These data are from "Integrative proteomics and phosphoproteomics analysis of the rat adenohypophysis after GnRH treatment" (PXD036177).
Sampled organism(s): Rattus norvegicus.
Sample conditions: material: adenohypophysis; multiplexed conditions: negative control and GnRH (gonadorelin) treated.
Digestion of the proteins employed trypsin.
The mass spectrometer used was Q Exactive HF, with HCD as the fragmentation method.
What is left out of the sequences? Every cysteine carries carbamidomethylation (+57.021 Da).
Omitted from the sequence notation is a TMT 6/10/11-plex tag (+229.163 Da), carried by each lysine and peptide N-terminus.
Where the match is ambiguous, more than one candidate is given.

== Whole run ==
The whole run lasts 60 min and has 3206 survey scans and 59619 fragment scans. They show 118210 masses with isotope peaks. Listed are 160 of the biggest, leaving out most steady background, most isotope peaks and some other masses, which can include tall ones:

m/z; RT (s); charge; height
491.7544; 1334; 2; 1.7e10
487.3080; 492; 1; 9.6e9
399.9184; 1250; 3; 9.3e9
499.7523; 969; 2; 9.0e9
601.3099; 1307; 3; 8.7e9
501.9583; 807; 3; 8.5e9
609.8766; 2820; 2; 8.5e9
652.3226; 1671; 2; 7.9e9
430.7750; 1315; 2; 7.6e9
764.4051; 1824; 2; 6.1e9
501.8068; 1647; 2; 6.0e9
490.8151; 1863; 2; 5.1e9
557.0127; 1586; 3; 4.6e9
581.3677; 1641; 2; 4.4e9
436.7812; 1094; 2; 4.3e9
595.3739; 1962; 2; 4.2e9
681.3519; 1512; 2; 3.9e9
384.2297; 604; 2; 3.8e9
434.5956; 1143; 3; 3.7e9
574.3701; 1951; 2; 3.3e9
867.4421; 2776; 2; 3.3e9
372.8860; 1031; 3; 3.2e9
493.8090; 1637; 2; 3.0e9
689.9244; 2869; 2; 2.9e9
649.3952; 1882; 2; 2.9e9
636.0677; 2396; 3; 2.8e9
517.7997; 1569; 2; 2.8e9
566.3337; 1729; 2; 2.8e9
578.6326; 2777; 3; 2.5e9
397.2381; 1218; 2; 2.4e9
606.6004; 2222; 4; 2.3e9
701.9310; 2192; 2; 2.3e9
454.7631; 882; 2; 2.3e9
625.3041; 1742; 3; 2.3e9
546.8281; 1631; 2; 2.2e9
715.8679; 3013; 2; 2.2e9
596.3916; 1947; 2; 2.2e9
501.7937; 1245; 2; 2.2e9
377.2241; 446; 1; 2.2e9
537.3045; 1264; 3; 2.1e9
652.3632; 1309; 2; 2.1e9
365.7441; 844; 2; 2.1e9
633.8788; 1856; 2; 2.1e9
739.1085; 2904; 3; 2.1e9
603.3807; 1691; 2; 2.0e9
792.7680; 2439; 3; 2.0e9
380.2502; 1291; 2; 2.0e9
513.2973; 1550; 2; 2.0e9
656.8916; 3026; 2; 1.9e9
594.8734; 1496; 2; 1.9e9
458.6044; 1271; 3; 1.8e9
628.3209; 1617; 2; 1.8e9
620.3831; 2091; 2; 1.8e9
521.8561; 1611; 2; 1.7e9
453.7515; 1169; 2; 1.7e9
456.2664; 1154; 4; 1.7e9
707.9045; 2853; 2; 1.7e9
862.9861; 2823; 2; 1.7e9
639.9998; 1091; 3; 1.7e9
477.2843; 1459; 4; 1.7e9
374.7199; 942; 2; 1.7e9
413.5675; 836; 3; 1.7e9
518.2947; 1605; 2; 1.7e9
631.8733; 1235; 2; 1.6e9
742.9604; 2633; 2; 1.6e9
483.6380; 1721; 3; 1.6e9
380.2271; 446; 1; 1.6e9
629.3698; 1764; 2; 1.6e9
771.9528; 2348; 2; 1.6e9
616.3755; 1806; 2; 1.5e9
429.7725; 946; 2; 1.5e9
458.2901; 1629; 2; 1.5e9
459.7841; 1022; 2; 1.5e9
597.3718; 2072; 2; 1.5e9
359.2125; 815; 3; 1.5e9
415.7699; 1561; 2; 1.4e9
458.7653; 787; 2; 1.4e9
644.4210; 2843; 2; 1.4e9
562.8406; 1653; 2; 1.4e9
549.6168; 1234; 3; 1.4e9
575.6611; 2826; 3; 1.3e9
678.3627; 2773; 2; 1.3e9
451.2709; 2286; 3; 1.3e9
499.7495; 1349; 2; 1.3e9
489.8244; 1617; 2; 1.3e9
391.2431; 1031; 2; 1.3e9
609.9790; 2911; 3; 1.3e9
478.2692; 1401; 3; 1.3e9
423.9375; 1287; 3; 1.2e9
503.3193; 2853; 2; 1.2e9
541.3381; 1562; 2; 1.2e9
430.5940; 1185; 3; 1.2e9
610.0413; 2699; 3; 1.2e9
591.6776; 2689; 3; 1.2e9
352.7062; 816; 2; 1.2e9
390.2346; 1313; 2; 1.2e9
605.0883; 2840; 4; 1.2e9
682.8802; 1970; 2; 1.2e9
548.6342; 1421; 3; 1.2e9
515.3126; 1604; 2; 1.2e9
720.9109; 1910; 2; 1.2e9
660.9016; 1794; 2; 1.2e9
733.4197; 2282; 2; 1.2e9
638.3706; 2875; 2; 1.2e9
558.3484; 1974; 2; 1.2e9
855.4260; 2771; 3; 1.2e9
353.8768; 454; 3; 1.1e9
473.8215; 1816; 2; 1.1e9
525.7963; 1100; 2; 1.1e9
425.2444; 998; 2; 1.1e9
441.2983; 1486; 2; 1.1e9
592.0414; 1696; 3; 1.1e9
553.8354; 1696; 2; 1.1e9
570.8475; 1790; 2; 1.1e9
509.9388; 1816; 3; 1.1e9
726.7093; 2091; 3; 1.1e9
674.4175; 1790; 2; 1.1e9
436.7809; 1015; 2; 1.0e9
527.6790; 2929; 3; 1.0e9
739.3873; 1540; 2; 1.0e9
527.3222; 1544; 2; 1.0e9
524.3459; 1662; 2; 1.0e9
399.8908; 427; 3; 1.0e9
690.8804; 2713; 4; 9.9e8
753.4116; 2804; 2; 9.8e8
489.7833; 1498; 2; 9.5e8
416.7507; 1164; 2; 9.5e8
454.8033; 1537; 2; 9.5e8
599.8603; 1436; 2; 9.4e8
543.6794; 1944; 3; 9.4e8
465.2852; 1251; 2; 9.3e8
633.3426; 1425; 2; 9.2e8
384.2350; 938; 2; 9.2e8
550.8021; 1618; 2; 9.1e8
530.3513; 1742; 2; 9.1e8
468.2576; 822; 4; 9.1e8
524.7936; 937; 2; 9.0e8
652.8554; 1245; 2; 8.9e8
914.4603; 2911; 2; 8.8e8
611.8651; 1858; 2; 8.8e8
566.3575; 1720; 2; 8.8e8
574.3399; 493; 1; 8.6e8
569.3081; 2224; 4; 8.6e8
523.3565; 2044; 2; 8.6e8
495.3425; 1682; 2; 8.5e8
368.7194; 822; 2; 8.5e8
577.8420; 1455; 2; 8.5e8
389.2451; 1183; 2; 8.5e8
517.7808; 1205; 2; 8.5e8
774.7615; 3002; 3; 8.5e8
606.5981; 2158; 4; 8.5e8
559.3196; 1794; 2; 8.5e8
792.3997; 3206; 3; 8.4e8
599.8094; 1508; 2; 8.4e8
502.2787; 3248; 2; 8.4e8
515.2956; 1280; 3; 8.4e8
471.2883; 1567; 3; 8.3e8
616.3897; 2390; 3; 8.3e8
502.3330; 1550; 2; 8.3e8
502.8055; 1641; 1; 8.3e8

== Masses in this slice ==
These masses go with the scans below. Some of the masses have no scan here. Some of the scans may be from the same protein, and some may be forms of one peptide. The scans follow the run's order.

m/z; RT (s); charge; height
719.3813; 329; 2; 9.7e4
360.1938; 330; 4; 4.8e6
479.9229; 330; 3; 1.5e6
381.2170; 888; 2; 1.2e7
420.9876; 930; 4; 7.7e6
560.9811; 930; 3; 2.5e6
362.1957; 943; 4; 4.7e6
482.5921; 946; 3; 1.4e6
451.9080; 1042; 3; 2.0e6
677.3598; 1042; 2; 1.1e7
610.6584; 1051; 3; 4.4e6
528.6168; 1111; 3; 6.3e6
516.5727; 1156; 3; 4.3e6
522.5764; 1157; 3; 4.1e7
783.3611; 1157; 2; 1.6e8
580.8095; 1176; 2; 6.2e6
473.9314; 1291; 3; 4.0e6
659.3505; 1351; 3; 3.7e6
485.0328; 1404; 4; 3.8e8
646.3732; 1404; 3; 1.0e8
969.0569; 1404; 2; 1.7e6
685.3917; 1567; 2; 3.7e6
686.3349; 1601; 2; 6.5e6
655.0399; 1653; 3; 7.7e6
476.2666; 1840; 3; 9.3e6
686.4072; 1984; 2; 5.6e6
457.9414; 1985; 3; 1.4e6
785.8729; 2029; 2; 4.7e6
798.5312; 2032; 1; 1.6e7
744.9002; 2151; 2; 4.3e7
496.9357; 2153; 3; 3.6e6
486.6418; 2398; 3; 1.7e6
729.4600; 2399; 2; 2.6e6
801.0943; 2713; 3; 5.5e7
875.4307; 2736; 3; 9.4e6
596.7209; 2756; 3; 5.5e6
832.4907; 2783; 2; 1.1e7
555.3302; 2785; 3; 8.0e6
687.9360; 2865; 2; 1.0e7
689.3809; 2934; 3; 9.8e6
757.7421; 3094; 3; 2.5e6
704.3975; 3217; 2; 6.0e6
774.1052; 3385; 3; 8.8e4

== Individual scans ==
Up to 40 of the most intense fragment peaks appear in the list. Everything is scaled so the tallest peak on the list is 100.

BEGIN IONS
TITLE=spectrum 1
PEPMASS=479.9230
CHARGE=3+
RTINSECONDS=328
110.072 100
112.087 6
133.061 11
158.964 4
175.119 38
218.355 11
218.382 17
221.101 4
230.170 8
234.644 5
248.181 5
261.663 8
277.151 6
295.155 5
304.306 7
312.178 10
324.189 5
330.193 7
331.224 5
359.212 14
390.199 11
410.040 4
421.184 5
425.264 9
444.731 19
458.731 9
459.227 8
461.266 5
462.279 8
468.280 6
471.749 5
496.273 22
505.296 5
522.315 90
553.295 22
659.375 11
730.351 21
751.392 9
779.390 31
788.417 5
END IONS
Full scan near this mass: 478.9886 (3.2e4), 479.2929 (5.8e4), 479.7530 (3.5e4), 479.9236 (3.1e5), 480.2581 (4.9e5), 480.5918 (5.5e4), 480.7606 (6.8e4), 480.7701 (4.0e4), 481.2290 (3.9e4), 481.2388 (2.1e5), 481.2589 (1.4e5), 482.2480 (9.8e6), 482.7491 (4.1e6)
Fragment ions:
- 175.119: y1
- 312.178: y2
- 425.264: y3
- 522.315: y4
- 261.663: y4 2+
- 659.375: y5
- 330.193: y5 2+
- 788.417: y6
- 471.749: y8 2+
- 359.212: b1
- 496.273: b2
- 553.295: b3
- 277.151: b3 2+
- 779.390: b5
- 390.199: b5 2+
- 458.731: b6 2+
- 295.155: y2-NH3
- 505.296: y4-NH3
- 468.280: a2
- 751.392: a5
- 421.184: internal-HGPE
- 110.072: H immonium
- 112.087: R-NH3 immonium
- 230.170: intact tag
Candidate peptides:
  EHGPEHPLHR (99%)
From: Endothelin-converting enzyme-like 1 (Ecel1, Q9JHL3)

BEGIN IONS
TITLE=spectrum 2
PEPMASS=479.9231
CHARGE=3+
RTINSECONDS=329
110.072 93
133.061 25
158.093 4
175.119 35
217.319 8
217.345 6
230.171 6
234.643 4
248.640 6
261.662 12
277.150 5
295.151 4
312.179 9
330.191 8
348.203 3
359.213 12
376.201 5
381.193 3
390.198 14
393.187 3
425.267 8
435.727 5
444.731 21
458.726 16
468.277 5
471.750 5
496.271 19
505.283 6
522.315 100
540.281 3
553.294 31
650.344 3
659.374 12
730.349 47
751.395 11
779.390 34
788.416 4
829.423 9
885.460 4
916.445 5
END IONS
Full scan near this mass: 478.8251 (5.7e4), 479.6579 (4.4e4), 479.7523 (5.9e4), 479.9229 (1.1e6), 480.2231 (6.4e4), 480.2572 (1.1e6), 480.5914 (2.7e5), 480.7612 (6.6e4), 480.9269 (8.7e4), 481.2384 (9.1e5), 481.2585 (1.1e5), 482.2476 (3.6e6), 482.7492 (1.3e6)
Same precursor as scan 1 and at about the same time. Recurring here: scan 1's y2, y3, y4, y4 2+, y5, y5 2+, y6 and y8 2+.
Fragment ions:
- 175.119: y1
- 312.179: y2
- 425.267: y3
- 522.315: y4
- 261.662: y4 2+
- 659.374: y5
- 330.191: y5 2+
- 788.416: y6
- 885.460: y7
- 471.750: y8 2+
- 540.281: y9 2+
- 359.213: b1
- 496.271: b2
- 248.640: b2 2+
- 553.294: b3
- 277.150: b3 2+
- 650.344: b4
- 779.390: b5
- 390.198: b5 2+
- 916.445: b6
- 458.726: b6 2+
- 158.093: y1-NH3
- 295.151: y2-NH3
- 505.283: y4-NH3
- 381.193: b5-H2O 2+
- 468.277: a2
- 751.395: a5
- 348.203: internal-HPL
- 110.072: H immonium
- 230.171: intact tag
Candidate peptides:
  EHGPEHPLHR (99%)
From: Endothelin-converting enzyme-like 1 (Ecel1, Q9JHL3)

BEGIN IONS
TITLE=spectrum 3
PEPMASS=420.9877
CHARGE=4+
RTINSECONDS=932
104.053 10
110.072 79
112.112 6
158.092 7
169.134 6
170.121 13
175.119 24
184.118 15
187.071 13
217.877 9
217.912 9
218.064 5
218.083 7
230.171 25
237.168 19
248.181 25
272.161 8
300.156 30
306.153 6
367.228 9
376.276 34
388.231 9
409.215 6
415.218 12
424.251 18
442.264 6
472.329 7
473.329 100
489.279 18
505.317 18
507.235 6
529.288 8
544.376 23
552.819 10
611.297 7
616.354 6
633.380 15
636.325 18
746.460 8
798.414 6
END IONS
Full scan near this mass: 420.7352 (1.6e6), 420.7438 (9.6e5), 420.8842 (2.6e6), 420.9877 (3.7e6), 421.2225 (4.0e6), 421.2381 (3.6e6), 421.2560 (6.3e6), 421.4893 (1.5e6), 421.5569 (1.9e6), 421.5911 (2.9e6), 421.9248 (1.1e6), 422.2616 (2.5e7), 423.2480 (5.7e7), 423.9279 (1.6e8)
Fragment ions:
- 376.276: y1
- 505.317: y2
- 633.380: y3
- 746.460: y4
- 442.264: y5 2+
- 367.228: b1
- 184.118: b1 2+
- 424.251: b2
- 798.414: b6
- 616.354: y3-NH3
- 104.053: M immonium
- 110.072: H immonium
- 230.171: intact tag
Candidate peptides:
  HGMATAHLQEK (99%)
From: Zinc finger CCCH-type with G patch domain-containing protein (Zgpat, Q5PPF5)

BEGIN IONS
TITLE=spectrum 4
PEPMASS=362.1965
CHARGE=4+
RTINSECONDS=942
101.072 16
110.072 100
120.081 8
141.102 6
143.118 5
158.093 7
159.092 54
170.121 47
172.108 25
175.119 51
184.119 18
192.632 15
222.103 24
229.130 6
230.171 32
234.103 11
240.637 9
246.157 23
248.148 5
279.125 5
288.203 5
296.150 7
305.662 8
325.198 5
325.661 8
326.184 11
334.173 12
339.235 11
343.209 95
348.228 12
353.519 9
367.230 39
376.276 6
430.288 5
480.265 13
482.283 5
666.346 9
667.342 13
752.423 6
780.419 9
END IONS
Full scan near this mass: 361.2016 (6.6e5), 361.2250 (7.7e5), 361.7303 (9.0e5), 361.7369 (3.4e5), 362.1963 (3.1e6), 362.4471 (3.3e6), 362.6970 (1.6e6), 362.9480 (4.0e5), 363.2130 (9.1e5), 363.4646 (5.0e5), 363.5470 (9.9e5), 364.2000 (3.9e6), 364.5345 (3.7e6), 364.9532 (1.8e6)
Fragment ions:
- 175.119: y1
- 246.157: y2
- 343.209: y3
- 172.108: y3 2+
- 480.265: y4
- 240.637: y4 2+
- 666.346: y5
- 367.230: b1
- 184.119: b1 2+
- 248.148: b2 2+
- 305.662: b3 2+
- 667.342: b4
- 334.173: b4 2+
- 780.419: b5
- 158.093: y1-NH3
- 229.130: y2-NH3
- 325.198: y3-H2O
- 326.184: y3-NH3
- 325.661: b4-NH3 2+
- 339.235: a1
- 752.423: a5
- 101.072: Q immonium
- 110.072: H immonium
- 159.092: W immonium
- 230.171: intact tag
Candidate peptides:
  HQDGLWHPAR (99%)
From: Zinc finger CCCH-type with G patch domain-containing protein (Zgpat, Q5PPF5)

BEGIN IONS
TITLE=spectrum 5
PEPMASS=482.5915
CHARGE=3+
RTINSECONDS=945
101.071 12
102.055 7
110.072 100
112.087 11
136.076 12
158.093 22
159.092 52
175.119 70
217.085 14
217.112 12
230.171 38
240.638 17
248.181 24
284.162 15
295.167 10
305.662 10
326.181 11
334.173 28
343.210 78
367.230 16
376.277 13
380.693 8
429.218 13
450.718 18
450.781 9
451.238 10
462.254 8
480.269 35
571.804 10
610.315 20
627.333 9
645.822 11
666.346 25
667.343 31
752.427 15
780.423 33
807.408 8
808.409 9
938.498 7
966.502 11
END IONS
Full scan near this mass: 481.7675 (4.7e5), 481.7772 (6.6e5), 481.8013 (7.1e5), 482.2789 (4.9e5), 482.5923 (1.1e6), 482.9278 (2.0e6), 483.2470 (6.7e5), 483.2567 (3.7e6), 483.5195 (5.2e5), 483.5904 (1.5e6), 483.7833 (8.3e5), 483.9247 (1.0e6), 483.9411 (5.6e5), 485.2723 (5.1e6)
Same neutral mass as scan 4, in a different charge state and at about the same time. The peaks in common include that scan's b4, b4 2+, b5, y1, y3, y4, y4 2+ and y5.
Fragment ions:
- 175.119: y1
- 343.210: y3
- 480.269: y4
- 240.638: y4 2+
- 666.346: y5
- 367.230: b1
- 610.315: b3
- 305.662: b3 2+
- 667.343: b4
- 334.173: b4 2+
- 780.423: b5
- 966.502: b6
- 158.093: y1-NH3
- 326.181: y3-NH3
- 752.427: a5
- 101.071: Q immonium
- 110.072: H immonium
- 112.087: R-NH3 immonium
- 159.092: W immonium
- 230.171: intact tag
Candidate peptides:
  HQDGLWHPAR (99%)
From: Zinc finger CCCH-type with G patch domain-containing protein (Zgpat, Q5PPF5)

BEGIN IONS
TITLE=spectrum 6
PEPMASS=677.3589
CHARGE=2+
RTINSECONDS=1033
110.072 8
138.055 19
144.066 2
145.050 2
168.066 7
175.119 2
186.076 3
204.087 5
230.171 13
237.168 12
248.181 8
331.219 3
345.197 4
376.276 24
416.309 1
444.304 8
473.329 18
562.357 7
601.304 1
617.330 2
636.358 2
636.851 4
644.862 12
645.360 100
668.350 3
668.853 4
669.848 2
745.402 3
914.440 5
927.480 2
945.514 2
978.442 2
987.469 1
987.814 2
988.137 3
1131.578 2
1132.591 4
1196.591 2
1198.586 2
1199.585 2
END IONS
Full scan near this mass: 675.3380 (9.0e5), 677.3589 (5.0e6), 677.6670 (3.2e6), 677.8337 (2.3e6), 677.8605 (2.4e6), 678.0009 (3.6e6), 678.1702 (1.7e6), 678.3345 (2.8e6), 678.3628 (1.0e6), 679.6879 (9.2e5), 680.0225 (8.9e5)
Fragment ions:
- 376.276: y1
- 345.197: b1
- 978.442: b7
- 945.514: y7-CH4SO
- 914.440: b7-CH4SO
- 645.360: p-CH4SO 2+
- 668.350: p-H2O 2+
- 668.853: p-NH3 2+
- 230.171: intact tag
Candidate peptides:
  DNSGM[Oxidation]IDK (90%)
From: Programmed cell death protein 6 (Pdcd6, G3V7W1)

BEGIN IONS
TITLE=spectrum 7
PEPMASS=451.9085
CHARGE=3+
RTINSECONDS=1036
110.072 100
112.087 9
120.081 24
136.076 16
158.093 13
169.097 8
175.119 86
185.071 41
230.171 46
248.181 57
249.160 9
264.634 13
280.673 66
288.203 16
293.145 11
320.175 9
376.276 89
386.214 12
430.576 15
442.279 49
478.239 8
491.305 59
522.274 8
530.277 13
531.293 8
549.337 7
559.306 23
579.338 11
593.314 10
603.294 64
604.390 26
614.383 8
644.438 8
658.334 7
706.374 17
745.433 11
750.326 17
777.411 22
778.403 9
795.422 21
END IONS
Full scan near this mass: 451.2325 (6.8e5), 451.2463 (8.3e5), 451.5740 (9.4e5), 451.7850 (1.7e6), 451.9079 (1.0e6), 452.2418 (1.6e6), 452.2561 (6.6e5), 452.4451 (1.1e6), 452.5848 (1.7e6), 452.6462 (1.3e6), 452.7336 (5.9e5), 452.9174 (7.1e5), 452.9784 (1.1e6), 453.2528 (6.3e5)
Fragment ions:
- 376.276: y1
- 491.305: y2
- 604.390: y3
- 603.294: b4
- 750.326: b5
- 430.576: p-CH4SO 3+
- 230.171: intact tag
Candidate peptides:
  DNSGM[Oxidation]IDK (99%)
From: Programmed cell death protein 6 (Pdcd6, G3V7W1)

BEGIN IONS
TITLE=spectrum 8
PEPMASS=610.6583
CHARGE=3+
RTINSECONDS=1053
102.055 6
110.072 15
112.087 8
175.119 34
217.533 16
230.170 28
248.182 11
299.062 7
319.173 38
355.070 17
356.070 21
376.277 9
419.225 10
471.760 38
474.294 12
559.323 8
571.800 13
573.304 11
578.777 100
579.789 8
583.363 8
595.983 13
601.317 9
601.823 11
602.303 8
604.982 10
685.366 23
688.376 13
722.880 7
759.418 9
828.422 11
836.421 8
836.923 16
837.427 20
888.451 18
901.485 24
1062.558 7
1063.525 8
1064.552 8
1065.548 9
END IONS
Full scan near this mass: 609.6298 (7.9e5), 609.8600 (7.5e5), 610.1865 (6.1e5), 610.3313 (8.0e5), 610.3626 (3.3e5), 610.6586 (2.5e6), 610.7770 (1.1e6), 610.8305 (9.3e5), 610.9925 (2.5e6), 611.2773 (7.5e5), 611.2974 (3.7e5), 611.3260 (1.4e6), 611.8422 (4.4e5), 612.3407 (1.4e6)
Fragment ions:
- 175.119: y1
- 685.366: y6
- 471.760: y8 2+
- 571.800: y10 2+
- 559.323: b3
- 688.376: b4
- 759.418: b5
- 888.451: b6
- 573.304: b8 2+
- 722.880: b11 2+
- 828.422: b13 2+
- 604.982: p-NH3 3+
- 102.055: E immonium
- 112.087: R-NH3 immonium
- 230.170: intact tag
Candidate peptides:
  LSEEAETRPTTPNR (99%)
From: Serine/threonine-protein kinase 10 (Stk10, E9PTG8)

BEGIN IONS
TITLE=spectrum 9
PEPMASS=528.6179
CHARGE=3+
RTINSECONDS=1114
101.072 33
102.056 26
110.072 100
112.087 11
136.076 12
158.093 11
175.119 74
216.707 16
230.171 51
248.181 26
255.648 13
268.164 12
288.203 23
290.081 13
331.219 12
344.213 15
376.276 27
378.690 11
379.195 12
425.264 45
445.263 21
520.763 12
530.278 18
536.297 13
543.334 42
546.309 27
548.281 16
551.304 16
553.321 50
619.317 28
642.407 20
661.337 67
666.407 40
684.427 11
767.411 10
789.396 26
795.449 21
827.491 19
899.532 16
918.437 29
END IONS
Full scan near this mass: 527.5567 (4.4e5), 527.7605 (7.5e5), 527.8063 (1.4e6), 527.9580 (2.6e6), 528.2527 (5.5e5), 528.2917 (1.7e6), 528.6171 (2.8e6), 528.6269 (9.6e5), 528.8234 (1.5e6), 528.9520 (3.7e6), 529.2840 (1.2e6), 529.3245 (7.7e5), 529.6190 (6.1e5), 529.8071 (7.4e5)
Fragment ions:
- 175.119: y1
- 288.203: y2
- 425.264: y3
- 553.321: y4
- 666.407: y5
- 795.449: y6
- 344.213: b1
- 445.263: b2
- 546.309: b3
- 661.337: b4
- 789.396: b5
- 918.437: b6
- 158.093: y1-NH3
- 536.297: y4-NH3
- 101.072: Q immonium
- 102.056: E immonium
- 110.072: H immonium
- 112.087: R-NH3 immonium
- 230.171: intact tag
Candidate peptides:
  NTTDQELQHIR (99%)
From: Eukaryotic translation initiation factor 6 (Eif6, Q3KRD8)

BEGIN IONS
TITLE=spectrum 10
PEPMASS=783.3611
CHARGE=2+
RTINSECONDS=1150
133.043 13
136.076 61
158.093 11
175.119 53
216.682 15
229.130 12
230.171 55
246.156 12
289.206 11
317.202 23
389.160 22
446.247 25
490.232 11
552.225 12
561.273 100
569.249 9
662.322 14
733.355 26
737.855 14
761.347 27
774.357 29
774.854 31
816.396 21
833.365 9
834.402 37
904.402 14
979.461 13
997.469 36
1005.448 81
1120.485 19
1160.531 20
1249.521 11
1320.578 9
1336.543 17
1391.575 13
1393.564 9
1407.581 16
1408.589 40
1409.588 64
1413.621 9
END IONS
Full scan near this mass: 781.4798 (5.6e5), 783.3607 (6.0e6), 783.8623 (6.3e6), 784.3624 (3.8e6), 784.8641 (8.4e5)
Fragment ions:
- 175.119: y1
- 246.156: y2
- 569.249: y4
- 833.365: y6
- 904.402: y7
- 1005.448: y8
- 1120.485: y9
- 1249.521: y10
- 317.202: b1
- 446.247: b2
- 561.273: b3
- 662.322: b4
- 733.355: b5
- 834.402: b6
- 997.469: b7
- 1160.531: b8
- 1320.578: b9
- 158.093: y1-NH3
- 229.130: y2-NH3
- 389.160: y3-NH3
- 552.225: y4-NH3
- 816.396: b6-H2O
- 979.461: b7-H2O
- 289.206: a1
- 774.357: p-H2O 2+
- 774.854: p-NH3 2+
- 133.043: C(cam) immonium
- 136.076: Y immonium
- 230.171: intact tag
Candidate peptides:
  SEDTATYYCAR (99%)
From: RCG21070 (rCG_21070, A6KDF8)

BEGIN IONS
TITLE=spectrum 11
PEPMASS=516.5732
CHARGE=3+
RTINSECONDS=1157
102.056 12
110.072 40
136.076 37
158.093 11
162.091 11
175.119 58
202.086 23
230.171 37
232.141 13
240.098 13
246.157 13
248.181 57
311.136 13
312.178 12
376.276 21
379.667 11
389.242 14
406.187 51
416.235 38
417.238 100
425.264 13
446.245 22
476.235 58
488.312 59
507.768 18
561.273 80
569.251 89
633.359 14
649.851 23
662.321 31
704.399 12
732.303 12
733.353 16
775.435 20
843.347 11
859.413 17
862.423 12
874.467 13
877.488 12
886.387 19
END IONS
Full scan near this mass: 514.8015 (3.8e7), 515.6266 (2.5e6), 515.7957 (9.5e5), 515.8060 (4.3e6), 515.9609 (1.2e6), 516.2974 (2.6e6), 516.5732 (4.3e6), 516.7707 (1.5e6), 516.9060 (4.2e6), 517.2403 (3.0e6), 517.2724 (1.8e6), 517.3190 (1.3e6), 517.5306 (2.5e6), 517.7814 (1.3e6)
Compared with scan 10, the neutral mass is about 18.01 Da lighter. Shared peaks include scan 10's b2, b3, b4, b5, y1, y2 and y4. Shifted by that mass: that scan's y7 to 886.387.
Fragment ions:
- 175.119: y1
- 246.157: y2
- 406.187: y3
- 569.251: y4
- 886.387: y7
- 446.245: b2
- 561.273: b3
- 662.321: b4
- 733.353: b5
- 158.093: y1-NH3
- 102.056: E immonium
- 136.076: Y immonium
- 230.171: intact tag
Candidate peptides:
  SEDTAT[Dehydrated]YYCAR (90%)
From: RCG21070 (rCG_21070, A6KDF8)

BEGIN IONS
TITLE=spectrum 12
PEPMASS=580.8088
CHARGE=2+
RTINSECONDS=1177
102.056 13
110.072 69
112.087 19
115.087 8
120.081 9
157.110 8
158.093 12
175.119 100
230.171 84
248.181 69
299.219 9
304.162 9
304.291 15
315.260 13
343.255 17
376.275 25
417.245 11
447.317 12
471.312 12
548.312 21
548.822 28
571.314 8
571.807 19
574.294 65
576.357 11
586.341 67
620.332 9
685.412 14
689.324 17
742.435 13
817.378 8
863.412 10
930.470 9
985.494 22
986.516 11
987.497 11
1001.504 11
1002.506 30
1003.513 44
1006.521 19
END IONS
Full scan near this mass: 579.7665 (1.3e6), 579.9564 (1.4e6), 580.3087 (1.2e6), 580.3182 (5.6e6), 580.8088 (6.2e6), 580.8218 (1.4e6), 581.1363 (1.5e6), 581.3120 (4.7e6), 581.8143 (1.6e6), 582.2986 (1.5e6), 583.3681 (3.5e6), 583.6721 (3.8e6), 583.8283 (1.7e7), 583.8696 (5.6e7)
Fragment ions: no ion series assigned
Candidate peptides: none found

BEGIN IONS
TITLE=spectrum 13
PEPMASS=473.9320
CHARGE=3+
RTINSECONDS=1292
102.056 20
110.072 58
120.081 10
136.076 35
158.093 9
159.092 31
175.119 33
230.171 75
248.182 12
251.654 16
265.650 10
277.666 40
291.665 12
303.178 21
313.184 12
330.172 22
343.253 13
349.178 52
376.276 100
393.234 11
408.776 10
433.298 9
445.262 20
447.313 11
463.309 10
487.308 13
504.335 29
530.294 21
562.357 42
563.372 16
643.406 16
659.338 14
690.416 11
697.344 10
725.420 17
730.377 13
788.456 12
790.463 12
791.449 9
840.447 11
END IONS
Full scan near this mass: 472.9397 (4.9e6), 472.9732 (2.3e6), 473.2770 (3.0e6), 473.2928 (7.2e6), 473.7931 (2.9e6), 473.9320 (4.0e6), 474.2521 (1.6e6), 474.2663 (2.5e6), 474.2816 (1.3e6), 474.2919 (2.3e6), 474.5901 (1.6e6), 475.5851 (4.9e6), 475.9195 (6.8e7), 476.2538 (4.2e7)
Fragment ions:
- 376.276: y1
- 504.335: y2
- 690.416: y3
- 393.234: b1
- 530.294: b2
- 265.650: b2 2+
- 659.338: b3
- 330.172: b3 2+
- 730.377: b4
- 487.308: y2-NH3
- 102.056: E immonium
- 110.072: H immonium
- 136.076: Y immonium
- 159.092: W immonium
- 230.171: intact tag
Candidate peptides:
  YHEAWQK (99%)
From: CTP synthase (Ctps1, A0ABK0L143)

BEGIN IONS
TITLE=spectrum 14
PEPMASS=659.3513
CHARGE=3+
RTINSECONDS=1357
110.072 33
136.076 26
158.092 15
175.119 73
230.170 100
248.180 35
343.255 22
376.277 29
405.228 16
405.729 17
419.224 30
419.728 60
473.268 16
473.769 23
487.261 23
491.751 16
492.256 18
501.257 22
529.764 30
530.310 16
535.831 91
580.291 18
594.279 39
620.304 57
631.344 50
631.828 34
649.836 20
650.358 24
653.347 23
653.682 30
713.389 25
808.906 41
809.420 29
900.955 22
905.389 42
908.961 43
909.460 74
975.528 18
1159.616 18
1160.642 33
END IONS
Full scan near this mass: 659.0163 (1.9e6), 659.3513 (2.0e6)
Fragment ions:
- 175.119: y1
- 713.389: y6
- 535.831: y7 2+
- 650.358: y9 2+
- 905.389: b6
- 631.828: b7 2+
- 808.906: b10 2+
- 900.955: b12 2+
- 158.092: y1-NH3
- 653.347: p-NH3 3+
- 230.170: intact tag
- 653.682: p-NH3 3+ 13C
Candidate peptides:
  EMEGNDKPQELAR with an M+1 precursor (60%)
  none of these (40%)
From: Endothelin-converting enzyme-like 1 (Ecel1, Q9JHL3), if the peptide is right

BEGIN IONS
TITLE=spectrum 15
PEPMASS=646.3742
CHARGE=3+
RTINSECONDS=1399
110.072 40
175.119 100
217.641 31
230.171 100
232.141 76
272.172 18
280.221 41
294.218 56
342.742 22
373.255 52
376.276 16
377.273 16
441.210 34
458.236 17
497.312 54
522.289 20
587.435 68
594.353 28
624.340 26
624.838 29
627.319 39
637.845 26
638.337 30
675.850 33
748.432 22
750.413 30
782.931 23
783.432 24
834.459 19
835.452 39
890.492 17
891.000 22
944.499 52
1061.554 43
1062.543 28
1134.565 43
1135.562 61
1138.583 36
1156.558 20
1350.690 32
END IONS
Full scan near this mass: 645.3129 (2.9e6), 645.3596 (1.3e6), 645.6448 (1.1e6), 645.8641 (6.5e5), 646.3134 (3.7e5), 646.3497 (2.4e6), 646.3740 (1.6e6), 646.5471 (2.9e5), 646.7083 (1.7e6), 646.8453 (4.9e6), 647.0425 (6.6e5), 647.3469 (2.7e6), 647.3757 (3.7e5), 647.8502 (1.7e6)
Fragment ions:
- 175.119: y1
- 373.255: y3
- 750.413: y6
- 944.499: y8
- 1156.558: y10
- 627.319: y11 2+
- 1350.690: y12
- 675.850: y12 2+
- 587.435: b1
- 294.218: b1 2+
- 342.742: b2 2+
- 497.312: b5 2+
- 594.353: b7 2+
- 782.931: b10 2+
- 1138.583: y10-H2O
- 110.072: H immonium
- 230.171: intact tag
- 783.432: b10 2+ 13C
Candidate peptides:
  KPPPDGHYVDVVR (99%)
From: Glutathione S-transferase alpha-4 (Gsta4, P14942)

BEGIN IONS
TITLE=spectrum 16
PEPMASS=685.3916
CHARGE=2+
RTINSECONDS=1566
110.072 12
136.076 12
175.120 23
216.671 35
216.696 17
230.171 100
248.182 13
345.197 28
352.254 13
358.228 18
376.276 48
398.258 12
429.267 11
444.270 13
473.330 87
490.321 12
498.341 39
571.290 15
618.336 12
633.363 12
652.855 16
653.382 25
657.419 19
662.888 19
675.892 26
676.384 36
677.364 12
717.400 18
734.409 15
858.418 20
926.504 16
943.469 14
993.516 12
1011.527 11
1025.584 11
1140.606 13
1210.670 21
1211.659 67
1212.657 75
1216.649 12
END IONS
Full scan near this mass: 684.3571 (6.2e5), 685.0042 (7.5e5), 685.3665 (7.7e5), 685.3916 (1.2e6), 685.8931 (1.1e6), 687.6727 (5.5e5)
Fragment ions:
- 376.276: y1
- 490.321: y2
- 653.382: y3
- 926.504: y6
- 1025.584: y7
- 345.197: b1
- 444.270: b2
- 618.336: b4
- 717.400: b5
- 676.384: p-H2O 2+
- 136.076: Y immonium
- 230.171: intact tag
Candidate peptides:
  DVSSVYNK (99%)
From: Endothelin-converting enzyme-like 1 (Ecel1, Q9JHL3)

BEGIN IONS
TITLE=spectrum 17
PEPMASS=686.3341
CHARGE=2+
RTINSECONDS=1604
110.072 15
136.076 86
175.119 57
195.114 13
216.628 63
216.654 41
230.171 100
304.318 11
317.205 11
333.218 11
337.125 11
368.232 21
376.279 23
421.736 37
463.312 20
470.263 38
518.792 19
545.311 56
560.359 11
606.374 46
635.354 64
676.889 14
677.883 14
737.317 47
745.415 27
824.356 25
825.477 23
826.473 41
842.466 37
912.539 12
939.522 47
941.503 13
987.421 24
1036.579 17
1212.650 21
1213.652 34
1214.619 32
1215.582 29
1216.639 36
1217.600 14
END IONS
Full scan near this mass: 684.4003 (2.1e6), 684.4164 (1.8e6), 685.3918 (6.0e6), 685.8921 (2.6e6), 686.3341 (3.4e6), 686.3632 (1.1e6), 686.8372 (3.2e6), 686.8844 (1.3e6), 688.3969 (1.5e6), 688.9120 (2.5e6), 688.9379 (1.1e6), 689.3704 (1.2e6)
Fragment ions:
- 175.119: y1
- 635.354: y5
- 737.317: b4
- 824.356: b5
- 987.421: b6
- 368.232: y3-NH3
- 333.218: a1
- 136.076: Y immonium
- 230.171: intact tag
Candidate peptides:
  MTCDSYPIR (98%)
From: Zinc finger CCCH-type antiviral protein 1 (Zc3hav1, Q8K3Y6)

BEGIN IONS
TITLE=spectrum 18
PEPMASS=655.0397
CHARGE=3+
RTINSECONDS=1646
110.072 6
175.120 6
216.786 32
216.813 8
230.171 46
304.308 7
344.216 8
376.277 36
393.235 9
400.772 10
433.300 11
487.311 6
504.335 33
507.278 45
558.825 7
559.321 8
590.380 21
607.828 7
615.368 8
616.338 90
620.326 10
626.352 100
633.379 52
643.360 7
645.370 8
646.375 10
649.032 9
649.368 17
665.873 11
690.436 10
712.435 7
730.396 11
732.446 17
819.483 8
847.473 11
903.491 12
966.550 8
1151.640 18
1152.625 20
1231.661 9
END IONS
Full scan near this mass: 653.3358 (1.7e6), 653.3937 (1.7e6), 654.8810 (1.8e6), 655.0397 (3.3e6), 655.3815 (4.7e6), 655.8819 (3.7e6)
Fragment ions:
- 376.277: y1
- 504.335: y2
- 633.379: y3
- 732.446: y4
- 847.473: y5
- 558.825: b8 2+
- 1231.661: b9
- 616.338: b9 2+
- 665.873: b10 2+
- 730.396: b11 2+
- 487.311: y2-NH3
- 615.368: y3-H2O
- 712.435: b4-NH3
- 607.828: b9-NH3 2+
- 649.032: p-H2O 3+
- 649.368: p-NH3 3+
- 230.171: intact tag
- 559.321: b8 2+ 13C
Candidate peptides:
  RPVFVSSNDVEQK (90%)
From: Zinc finger CCCH-type antiviral protein 1 (Zc3hav1, Q8K3Y6)

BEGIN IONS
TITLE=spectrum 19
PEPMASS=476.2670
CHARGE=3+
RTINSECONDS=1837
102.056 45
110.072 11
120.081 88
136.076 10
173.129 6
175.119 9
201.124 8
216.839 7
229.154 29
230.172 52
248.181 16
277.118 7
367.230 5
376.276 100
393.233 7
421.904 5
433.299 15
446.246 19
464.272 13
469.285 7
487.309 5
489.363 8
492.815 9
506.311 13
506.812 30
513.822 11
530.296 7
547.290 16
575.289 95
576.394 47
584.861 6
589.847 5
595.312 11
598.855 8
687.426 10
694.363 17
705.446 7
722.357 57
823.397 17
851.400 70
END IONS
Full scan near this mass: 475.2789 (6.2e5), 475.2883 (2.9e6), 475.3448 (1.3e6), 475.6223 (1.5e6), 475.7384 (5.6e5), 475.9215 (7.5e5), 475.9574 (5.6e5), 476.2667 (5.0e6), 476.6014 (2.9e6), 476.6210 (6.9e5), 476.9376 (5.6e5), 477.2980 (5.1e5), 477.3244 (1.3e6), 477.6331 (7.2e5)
Fragment ions:
- 376.276: y1
- 576.394: y3
- 446.246: b2
- 575.289: b3
- 722.357: b4
- 851.400: b5
- 687.426: y4-H2O
- 547.290: a3
- 694.363: a4
- 173.129: internal-VT-CO
- 201.124: internal-VT
- 277.118: internal-EF
- 102.056: E immonium
- 120.081: F immonium
- 230.172: intact tag
Candidate peptides:
  SEEFEVTK (98%)
From: Myeloid-derived growth factor (Mydgf, A0A8I5ZTQ0)

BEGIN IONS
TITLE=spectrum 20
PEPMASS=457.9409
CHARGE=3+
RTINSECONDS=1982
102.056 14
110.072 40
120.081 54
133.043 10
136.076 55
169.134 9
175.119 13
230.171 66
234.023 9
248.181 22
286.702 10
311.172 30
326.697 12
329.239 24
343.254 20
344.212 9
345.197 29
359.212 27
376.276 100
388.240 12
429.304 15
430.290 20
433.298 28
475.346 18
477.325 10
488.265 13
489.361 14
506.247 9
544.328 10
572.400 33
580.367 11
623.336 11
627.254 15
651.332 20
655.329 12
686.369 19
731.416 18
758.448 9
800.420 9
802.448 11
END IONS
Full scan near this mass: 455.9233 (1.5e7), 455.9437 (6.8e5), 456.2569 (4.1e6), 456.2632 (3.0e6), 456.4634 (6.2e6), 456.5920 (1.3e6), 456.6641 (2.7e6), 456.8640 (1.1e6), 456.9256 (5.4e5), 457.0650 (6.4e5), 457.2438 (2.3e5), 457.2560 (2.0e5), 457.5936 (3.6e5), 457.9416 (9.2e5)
Fragment ions:
- 376.276: y1
- 475.346: y2
- 572.400: y3
- 286.702: y3 2+
- 359.212: b1
- 686.369: b4
- 800.420: b5
- 430.290: a2
- 311.172: internal-NPV
- 102.056: E immonium
- 230.171: intact tag
Candidate peptides:
  EVPMNPVK (98%)
From: Interferon regulatory factor 6 (Predicted) (Irf6, A6JH20)

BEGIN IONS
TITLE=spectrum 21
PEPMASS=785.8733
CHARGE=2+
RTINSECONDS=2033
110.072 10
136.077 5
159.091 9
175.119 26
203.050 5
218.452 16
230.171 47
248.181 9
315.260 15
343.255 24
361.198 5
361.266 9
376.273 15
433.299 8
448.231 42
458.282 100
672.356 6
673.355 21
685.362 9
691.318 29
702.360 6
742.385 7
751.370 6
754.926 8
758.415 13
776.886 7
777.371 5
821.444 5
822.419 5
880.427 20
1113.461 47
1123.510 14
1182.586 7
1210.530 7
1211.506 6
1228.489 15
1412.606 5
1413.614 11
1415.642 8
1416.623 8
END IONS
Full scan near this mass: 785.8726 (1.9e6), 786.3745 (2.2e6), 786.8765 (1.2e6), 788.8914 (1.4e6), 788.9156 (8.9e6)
Fragment ions:
- 175.119: y1
- 361.198: y2
- 448.231: y3
- 691.318: y6
- 1113.461: y10
- 1228.489: y11
- 343.255: b1
- 458.282: b2
- 880.427: b6
- 1123.510: b9
- 315.260: a1
- 136.077: Y immonium
- 159.091: W immonium
- 230.171: intact tag
Candidate peptides:
  LN[Deamidated]GYSDAGDSWR (99%)
From: Angiotensin-converting enzyme (Ace, P47820)

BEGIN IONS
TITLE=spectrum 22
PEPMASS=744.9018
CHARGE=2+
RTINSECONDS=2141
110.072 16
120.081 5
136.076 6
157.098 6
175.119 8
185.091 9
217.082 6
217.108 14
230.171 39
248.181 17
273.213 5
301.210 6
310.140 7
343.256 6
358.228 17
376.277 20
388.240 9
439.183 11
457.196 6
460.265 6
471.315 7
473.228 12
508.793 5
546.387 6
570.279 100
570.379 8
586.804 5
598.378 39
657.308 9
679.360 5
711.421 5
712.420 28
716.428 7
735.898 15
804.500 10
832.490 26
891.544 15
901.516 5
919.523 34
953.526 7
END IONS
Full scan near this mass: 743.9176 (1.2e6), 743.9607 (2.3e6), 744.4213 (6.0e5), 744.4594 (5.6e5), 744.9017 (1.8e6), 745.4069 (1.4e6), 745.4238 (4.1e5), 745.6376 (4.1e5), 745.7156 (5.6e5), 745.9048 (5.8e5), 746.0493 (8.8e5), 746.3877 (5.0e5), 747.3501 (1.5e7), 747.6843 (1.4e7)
Fragment ions:
- 473.228: y4
- 570.279: y5
- 657.308: y6
- 301.210: b1
- 388.240: b2
- 598.378: b4
- 832.490: b6
- 919.523: b7
- 460.265: b7 2+
- 508.793: b8 2+
- 679.360: b11 2+
- 901.516: b7-H2O
- 273.213: a1
- 804.500: a6
- 735.898: p-H2O 2+
- 157.098: internal-SP-CO
- 185.091: internal-SP
- 310.140: internal-PPD
- 439.183: internal-PPDE
- 110.072: H immonium
- 230.171: intact tag
Candidate peptides:
  ASPLPHSPPDEL (99%)
From: Protein canopy homolog 3 (Cnpy3, G3V828)

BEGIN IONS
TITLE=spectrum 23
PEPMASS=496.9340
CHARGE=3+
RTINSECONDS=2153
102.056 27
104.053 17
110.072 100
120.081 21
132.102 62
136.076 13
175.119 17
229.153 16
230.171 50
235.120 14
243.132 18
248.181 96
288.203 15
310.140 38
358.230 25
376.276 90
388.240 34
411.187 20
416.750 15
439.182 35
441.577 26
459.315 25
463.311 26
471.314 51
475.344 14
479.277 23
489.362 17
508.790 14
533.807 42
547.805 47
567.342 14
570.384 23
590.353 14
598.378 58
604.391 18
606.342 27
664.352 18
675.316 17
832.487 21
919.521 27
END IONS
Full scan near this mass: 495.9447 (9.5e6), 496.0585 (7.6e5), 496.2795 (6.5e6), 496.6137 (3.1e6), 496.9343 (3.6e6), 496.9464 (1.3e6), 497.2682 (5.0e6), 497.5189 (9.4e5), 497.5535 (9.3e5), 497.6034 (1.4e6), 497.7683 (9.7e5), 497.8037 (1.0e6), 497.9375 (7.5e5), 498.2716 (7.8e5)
Same neutral mass as scan 22, in a different charge state and at about the same time. Recurring here: that scan's b2, b4, b6, b7 and b8 2+.
Fragment ions:
- 132.102: y1
- 388.240: b2
- 598.378: b4
- 832.487: b6
- 416.750: b6 2+
- 919.521: b7
- 508.790: b8 2+
- 243.132: y2-H2O
- 570.384: a4
- 310.140: internal-PPD
- 439.182: internal-PPDE
- 102.056: E immonium
- 110.072: H immonium
- 230.171: intact tag
Candidate peptides:
  ASPLPHSPPDEL (98%)
From: Protein canopy homolog 3 (Cnpy3, G3V828)

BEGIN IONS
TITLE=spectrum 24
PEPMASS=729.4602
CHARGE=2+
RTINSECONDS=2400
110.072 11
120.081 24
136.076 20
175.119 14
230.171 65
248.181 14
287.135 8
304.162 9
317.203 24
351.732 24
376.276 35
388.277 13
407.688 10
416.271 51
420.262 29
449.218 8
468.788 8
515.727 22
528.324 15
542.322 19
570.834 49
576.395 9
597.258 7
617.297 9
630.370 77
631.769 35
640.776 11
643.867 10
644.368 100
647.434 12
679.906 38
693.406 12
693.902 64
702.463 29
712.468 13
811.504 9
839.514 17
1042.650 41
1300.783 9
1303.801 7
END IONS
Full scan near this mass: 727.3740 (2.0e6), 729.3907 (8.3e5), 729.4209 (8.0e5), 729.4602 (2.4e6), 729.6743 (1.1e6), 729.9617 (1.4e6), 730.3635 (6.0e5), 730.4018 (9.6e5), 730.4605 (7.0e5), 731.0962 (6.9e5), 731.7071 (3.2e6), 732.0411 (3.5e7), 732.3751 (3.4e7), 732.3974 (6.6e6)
Fragment ions:
- 376.276: y1
- 576.395: y3
- 647.434: y4
- 1042.650: y8
- 317.203: b1
- 416.271: b2
- 388.277: a2
- 230.171: intact tag
Candidate peptides:
  SVPQAVASLK (99%)
From: 1-phosphatidylinositol 3-phosphate 5-kinase (Pikfyve, A0A8I5YBG1)

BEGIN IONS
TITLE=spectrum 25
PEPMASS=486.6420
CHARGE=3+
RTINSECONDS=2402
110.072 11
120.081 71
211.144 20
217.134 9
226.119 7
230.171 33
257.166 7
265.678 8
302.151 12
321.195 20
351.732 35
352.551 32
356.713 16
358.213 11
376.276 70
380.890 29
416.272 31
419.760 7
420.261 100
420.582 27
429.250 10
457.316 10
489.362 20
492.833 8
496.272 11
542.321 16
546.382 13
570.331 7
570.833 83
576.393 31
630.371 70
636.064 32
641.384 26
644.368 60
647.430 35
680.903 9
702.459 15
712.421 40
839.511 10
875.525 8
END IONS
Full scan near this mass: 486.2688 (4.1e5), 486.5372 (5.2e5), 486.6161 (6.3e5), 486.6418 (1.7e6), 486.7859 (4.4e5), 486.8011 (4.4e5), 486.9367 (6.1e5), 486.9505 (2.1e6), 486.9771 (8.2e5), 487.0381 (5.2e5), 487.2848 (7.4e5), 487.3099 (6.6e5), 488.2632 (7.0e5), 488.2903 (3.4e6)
Same neutral mass as scan 24, at another charge and at about the same time. Shared peaks include scan 24's b2, y1, y3 and y4.
Fragment ions:
- 376.276: y1
- 489.362: y2
- 576.393: y3
- 647.430: y4
- 416.272: b2
- 641.384: b4
- 712.421: b5
- 230.171: intact tag
Candidate peptides:
  SVPQAVASLK (99%)
From: 1-phosphatidylinositol 3-phosphate 5-kinase (Pikfyve, A0A8I5YBG1)

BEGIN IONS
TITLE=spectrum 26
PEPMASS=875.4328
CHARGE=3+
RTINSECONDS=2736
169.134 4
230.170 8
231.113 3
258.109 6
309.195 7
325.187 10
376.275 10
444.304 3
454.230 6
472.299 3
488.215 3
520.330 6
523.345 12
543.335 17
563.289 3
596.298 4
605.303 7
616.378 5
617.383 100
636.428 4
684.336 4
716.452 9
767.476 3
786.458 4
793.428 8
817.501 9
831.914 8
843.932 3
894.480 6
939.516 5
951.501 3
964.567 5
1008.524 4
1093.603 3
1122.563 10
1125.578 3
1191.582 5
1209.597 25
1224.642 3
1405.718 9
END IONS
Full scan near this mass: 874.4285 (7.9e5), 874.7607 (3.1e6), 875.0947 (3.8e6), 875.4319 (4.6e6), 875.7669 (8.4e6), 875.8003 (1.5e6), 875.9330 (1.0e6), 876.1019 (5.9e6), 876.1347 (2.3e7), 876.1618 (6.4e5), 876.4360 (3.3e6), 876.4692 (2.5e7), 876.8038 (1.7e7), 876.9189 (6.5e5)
Fragment ions:
- 376.275: y1
- 523.345: y2
- 636.428: y3
- 767.476: y4
- 472.299: b2
- 543.335: b3
- 939.516: b7
- 1125.578: b9
- 1224.642: b10
- 444.304: a2
- 230.170: intact tag
Candidate peptides:
  EIAPGNQN[Deamidated]AVCGDEGDMIFK (50%)
  EIAPGN[Deamidated]QNAVCGDEGDMIFK (25%)
  EIAPGNQ[Deamidated]NAVCGDEGDMIFK (10%)
  none of these (15%)
These differ only in where the modification sits.
From: Synaptotagmin-like protein 4 (Sytl4, Q8VHQ7)

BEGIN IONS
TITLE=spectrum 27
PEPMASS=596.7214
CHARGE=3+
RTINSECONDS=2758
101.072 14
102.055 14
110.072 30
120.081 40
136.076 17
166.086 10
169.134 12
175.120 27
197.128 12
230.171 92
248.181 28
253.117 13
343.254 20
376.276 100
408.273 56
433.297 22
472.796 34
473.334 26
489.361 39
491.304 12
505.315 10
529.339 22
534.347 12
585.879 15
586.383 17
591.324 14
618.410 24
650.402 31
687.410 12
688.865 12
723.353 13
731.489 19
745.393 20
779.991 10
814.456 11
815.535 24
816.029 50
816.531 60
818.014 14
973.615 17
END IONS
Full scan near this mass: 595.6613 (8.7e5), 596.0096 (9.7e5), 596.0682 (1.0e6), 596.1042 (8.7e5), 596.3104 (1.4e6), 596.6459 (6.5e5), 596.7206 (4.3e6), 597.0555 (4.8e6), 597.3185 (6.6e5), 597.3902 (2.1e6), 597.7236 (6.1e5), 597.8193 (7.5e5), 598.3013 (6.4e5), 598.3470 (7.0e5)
Fragment ions:
- 376.276: y1
- 489.361: y2
- 618.410: y3
- 731.489: y4
- 973.615: y6
- 343.254: b1
- 815.535: b3
- 408.273: b3 2+
- 472.796: b4 2+
- 529.339: b5 2+
- 585.879: b6 2+
- 650.402: b7 2+
- 102.055: E immonium
- 230.171: intact tag
- 586.383: b6 2+ 13C
Candidate peptides:
  LKN[Deamidated]ELLEIK (99%)
From: Synaptotagmin-like protein 4 (Sytl4, Q8VHQ7)

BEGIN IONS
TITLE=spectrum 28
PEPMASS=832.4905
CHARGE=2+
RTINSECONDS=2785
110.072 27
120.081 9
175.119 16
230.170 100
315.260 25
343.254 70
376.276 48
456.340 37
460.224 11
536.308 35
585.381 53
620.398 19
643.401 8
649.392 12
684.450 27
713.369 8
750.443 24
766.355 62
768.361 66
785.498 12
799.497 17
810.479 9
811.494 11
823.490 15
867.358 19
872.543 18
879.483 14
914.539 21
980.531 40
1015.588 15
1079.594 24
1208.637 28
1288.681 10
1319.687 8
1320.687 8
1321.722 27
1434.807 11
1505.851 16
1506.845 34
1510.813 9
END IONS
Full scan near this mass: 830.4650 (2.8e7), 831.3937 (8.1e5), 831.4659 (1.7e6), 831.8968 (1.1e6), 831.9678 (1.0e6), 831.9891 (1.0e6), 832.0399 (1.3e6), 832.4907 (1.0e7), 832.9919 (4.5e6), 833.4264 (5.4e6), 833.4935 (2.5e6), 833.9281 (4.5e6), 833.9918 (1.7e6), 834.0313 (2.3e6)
Fragment ions:
- 376.276: y1
- 536.308: y2
- 649.392: y3
- 750.443: y4
- 879.483: y5
- 980.531: y6
- 1079.594: y7
- 1208.637: y8
- 1321.722: y9
- 343.254: b1
- 456.340: b2
- 585.381: b3
- 684.450: b4
- 785.498: b5
- 914.539: b6
- 1015.588: b7
- 315.260: a1
- 823.490: p-H2O 2+
- 230.170: intact tag
Candidate peptides:
  LIEVTETICK (99%)
From: Protein canopy homolog 3 (Cnpy3, G3V828)

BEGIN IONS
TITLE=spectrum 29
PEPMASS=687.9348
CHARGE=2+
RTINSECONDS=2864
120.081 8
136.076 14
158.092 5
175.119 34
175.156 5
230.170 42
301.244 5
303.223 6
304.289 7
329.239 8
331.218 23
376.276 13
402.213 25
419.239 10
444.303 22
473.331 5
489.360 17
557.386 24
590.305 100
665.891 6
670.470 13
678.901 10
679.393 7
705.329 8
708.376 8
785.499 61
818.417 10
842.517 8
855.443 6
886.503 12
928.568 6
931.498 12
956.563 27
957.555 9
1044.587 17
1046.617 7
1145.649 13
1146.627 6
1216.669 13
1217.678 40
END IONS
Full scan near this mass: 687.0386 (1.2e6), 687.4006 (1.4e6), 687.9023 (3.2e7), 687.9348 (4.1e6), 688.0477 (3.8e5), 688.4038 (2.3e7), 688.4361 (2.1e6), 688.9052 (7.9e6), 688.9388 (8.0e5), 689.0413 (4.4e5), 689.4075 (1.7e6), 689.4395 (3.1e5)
Fragment ions:
- 376.276: y1
- 489.360: y2
- 329.239: b1
- 886.503: b6
- 301.244: a1
- 230.170: intact tag
Candidate peptides:
  VSLLQ[Deamidated]DLK (40%)
  LSVLEDLK (5%)
  none of these (55%)
Different peptides fit this precursor.
From: 1-phosphatidylinositol 3-phosphate 5-kinase (Pikfyve, A0A8I5YBG1), if the peptide is right

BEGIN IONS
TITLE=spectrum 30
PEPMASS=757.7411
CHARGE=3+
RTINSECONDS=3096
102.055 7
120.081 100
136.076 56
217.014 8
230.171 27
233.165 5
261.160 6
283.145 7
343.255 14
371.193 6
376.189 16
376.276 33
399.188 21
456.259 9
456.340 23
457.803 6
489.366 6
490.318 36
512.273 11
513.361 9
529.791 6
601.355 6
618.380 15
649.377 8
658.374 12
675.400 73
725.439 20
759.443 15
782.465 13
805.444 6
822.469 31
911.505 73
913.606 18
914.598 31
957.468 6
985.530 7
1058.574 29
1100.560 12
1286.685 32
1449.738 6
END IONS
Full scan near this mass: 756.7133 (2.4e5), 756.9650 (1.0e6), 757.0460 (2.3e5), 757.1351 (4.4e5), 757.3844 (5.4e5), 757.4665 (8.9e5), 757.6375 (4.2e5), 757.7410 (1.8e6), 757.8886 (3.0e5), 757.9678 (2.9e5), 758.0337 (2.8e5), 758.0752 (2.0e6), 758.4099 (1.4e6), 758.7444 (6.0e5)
Fragment ions:
- 376.276: y1
- 490.318: y2
- 618.380: y3
- 675.400: y4
- 822.469: y5
- 985.530: y6
- 1100.560: y7
- 343.255: b1
- 456.340: b2
- 513.361: b3
- 725.439: b5
- 782.465: b6
- 911.505: b7
- 1058.574: b8
- 1286.685: b10
- 1449.738: b11
- 601.355: y3-NH3
- 658.374: y4-NH3
- 805.444: y5-NH3
- 233.165: internal-FL-CO
- 261.160: internal-FL
- 376.189: internal-FLD
- 102.055: E immonium
- 120.081: F immonium
- 136.076: Y immonium
- 230.171: intact tag
Candidate peptides:
  LIGPDGEFLDYFGQNK (99%)
From: Similar to SCO cytochrome oxidase deficient homolog 1 (Yeast) (Predicted) (Sco1, A6HFH6)

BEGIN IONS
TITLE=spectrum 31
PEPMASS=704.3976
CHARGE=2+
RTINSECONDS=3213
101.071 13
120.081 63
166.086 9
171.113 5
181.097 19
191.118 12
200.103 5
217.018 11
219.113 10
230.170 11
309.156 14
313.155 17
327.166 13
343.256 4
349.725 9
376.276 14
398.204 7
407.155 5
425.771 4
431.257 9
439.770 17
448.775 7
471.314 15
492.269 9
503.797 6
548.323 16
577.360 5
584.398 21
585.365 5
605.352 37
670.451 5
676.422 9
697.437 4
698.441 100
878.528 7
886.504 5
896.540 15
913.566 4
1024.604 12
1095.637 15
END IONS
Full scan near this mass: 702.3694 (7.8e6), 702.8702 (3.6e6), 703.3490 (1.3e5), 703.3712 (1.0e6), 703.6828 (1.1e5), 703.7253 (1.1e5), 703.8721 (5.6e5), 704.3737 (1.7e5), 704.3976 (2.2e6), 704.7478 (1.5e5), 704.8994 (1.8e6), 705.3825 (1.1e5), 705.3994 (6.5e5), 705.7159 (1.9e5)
Fragment ions:
- 166.086: y1
- 313.155: y2
- 343.256: b1
- 471.314: b2
- 584.398: b3
- 698.441: b4
- 896.540: b6
- 1024.604: b7
- 1095.637: b8
- 878.528: b6-H2O
- 191.118: internal-AF-CO
- 200.103: internal-QA
- 219.113: internal-AF
- 309.156: internal-PTQ-H2O
- 327.166: internal-PTQ
- 398.204: internal-PTQA
- 101.071: Q immonium
- 120.081: F immonium
- 230.170: intact tag
Candidate peptides:
  LQLNPTQAFF (99%)
From: Microtubule-associated protein 1 light chain 3 alpha (Map1lc3a, Q6XVN8)

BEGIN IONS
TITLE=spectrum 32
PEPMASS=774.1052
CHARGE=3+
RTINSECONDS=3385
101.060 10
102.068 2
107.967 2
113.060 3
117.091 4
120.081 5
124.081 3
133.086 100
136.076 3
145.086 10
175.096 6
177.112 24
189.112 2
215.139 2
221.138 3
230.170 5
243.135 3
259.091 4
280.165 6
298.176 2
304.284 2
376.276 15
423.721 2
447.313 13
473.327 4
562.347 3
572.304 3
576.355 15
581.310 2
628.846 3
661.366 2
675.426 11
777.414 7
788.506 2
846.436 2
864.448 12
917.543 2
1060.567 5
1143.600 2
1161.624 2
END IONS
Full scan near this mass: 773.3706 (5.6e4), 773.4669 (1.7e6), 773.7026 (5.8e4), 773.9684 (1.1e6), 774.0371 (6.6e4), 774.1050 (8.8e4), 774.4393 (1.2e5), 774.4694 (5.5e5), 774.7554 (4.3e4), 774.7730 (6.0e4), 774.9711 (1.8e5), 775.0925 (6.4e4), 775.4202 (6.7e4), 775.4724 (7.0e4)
Fragment ions:
- 376.276: y1
- 447.313: y2
- 576.355: y3
- 675.426: y4
- 788.506: y5
- 917.543: y6
- 777.414: b4
- 864.448: b5
- 1060.567: b7
- 1161.624: b8
- 280.165: y3-NH3 2+
- 846.436: b5-H2O
- 1143.600: b8-H2O
- 298.176: internal-ISP
- 230.170: intact tag
Candidate peptides:
  M[Oxidation]TWISPVTLEELVEAK (99%)
From: Aldehyde oxidase 1 (Aox1, Q9Z0U5)

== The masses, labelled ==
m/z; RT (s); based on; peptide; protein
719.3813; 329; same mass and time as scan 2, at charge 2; EHGPEHPLHR; Ecel1
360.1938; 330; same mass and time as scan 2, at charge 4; EHGPEHPLHR; Ecel1
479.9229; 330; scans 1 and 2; EHGPEHPLHR; Ecel1
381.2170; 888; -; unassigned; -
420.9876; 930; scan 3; HGMATAHLQEK; Zgpat
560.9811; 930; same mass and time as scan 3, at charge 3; HGMATAHLQEK; Zgpat
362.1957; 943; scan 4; HQDGLWHPAR; Zgpat
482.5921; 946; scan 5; HQDGLWHPAR; Zgpat
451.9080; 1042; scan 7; DNSGM[Oxidation]IDK; Pdcd6
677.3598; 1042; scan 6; DNSGM[Oxidation]IDK; Pdcd6
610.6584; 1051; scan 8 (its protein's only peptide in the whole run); LSEEAETRPTTPNR; Stk10 (rests on one peptide)
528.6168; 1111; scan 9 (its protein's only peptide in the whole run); NTTDQELQHIR; Eif6 (rests on one peptide)
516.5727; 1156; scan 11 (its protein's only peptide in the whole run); SEDTAT[Dehydrated]YYCAR; RCG21070 (A6KDF8) (rests on one peptide)
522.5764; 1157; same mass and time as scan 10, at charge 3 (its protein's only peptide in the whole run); SEDTATYYCAR; RCG21070 (A6KDF8) (rests on one peptide)
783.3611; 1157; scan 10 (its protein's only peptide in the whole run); SEDTATYYCAR; RCG21070 (A6KDF8) (rests on one peptide)
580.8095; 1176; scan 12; unassigned; -
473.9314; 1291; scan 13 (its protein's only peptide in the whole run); YHEAWQK; Ctps1 (rests on one peptide)
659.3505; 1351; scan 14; EMEGNDKPQELAR with an M+1 precursor (uncertain); Ecel1, if the peptide is right
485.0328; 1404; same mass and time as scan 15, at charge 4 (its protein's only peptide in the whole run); KPPPDGHYVDVVR; Gsta4 (rests on one peptide)
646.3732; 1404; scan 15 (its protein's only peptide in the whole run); KPPPDGHYVDVVR; Gsta4 (rests on one peptide)
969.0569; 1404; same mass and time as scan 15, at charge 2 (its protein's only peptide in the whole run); KPPPDGHYVDVVR; Gsta4 (rests on one peptide)
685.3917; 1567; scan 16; DVSSVYNK; Ecel1
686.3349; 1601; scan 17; MTCDSYPIR; Zc3hav1
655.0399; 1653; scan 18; RPVFVSSNDVEQK; Zc3hav1
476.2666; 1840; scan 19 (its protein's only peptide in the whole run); SEEFEVTK; Mydgf (rests on one peptide)
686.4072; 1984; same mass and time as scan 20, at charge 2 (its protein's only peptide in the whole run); EVPMNPVK; Irf6 (rests on one peptide)
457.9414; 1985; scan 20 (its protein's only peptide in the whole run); EVPMNPVK; Irf6 (rests on one peptide)
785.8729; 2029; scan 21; LN[Deamidated]GYSDAGDSWR; Ace
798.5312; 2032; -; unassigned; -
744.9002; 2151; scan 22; ASPLPHSPPDEL; Cnpy3
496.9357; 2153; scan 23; ASPLPHSPPDEL; Cnpy3
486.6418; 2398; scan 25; SVPQAVASLK; Pikfyve
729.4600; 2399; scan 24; SVPQAVASLK; Pikfyve
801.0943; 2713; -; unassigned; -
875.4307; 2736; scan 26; EIAPGNQN[Deamidated]AVCGDEGDMIFK (site uncertain); Sytl4
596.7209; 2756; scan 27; LKN[Deamidated]ELLEIK; Sytl4
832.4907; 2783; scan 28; LIEVTETICK; Cnpy3
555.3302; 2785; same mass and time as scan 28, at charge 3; LIEVTETICK; Cnpy3
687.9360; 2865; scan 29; VSLLQ[Deamidated]DLK (only a guess); Pikfyve, if the peptide is right
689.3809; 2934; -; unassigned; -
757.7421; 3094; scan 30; LIGPDGEFLDYFGQNK; Sco1
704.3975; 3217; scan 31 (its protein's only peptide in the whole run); LQLNPTQAFF; Map1lc3a (rests on one peptide)
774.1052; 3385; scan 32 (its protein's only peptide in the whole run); M[Oxidation]TWISPVTLEELVEAK; Aox1 (rests on one peptide)

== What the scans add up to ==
- Scans 1, 2 and 16: 2 peptides of Endothelin-converting enzyme-like 1 (Ecel1, Q9JHL3). These scans cover residues 334-341 and 693-702 of its 775 residues. Scan 14 may belong here too.
- Scans 3, 4 and 5: 2 peptides of Zinc finger CCCH-type with G patch domain-containing protein (Zgpat, Q5PPF5). These scans cover residues 223-232 and 463-473 of its 507 residues.
- Scans 17 and 18: 2 peptides of Zinc finger CCCH-type antiviral protein 1 (Zc3hav1, Q8K3Y6). These scans cover residues 656-664 and 759-771 of its 776 residues.
- Scans 22, 23 and 28: 2 peptides of Protein canopy homolog 3 (Cnpy3, G3V828). These scans cover residues 180-189 and 350-361 of its 361 residues.
- Scans 26 and 27: 2 peptides of Synaptotagmin-like protein 4 (Sytl4, Q8VHQ7). These scans cover residues 39-47 and 240-259 of its 672 residues.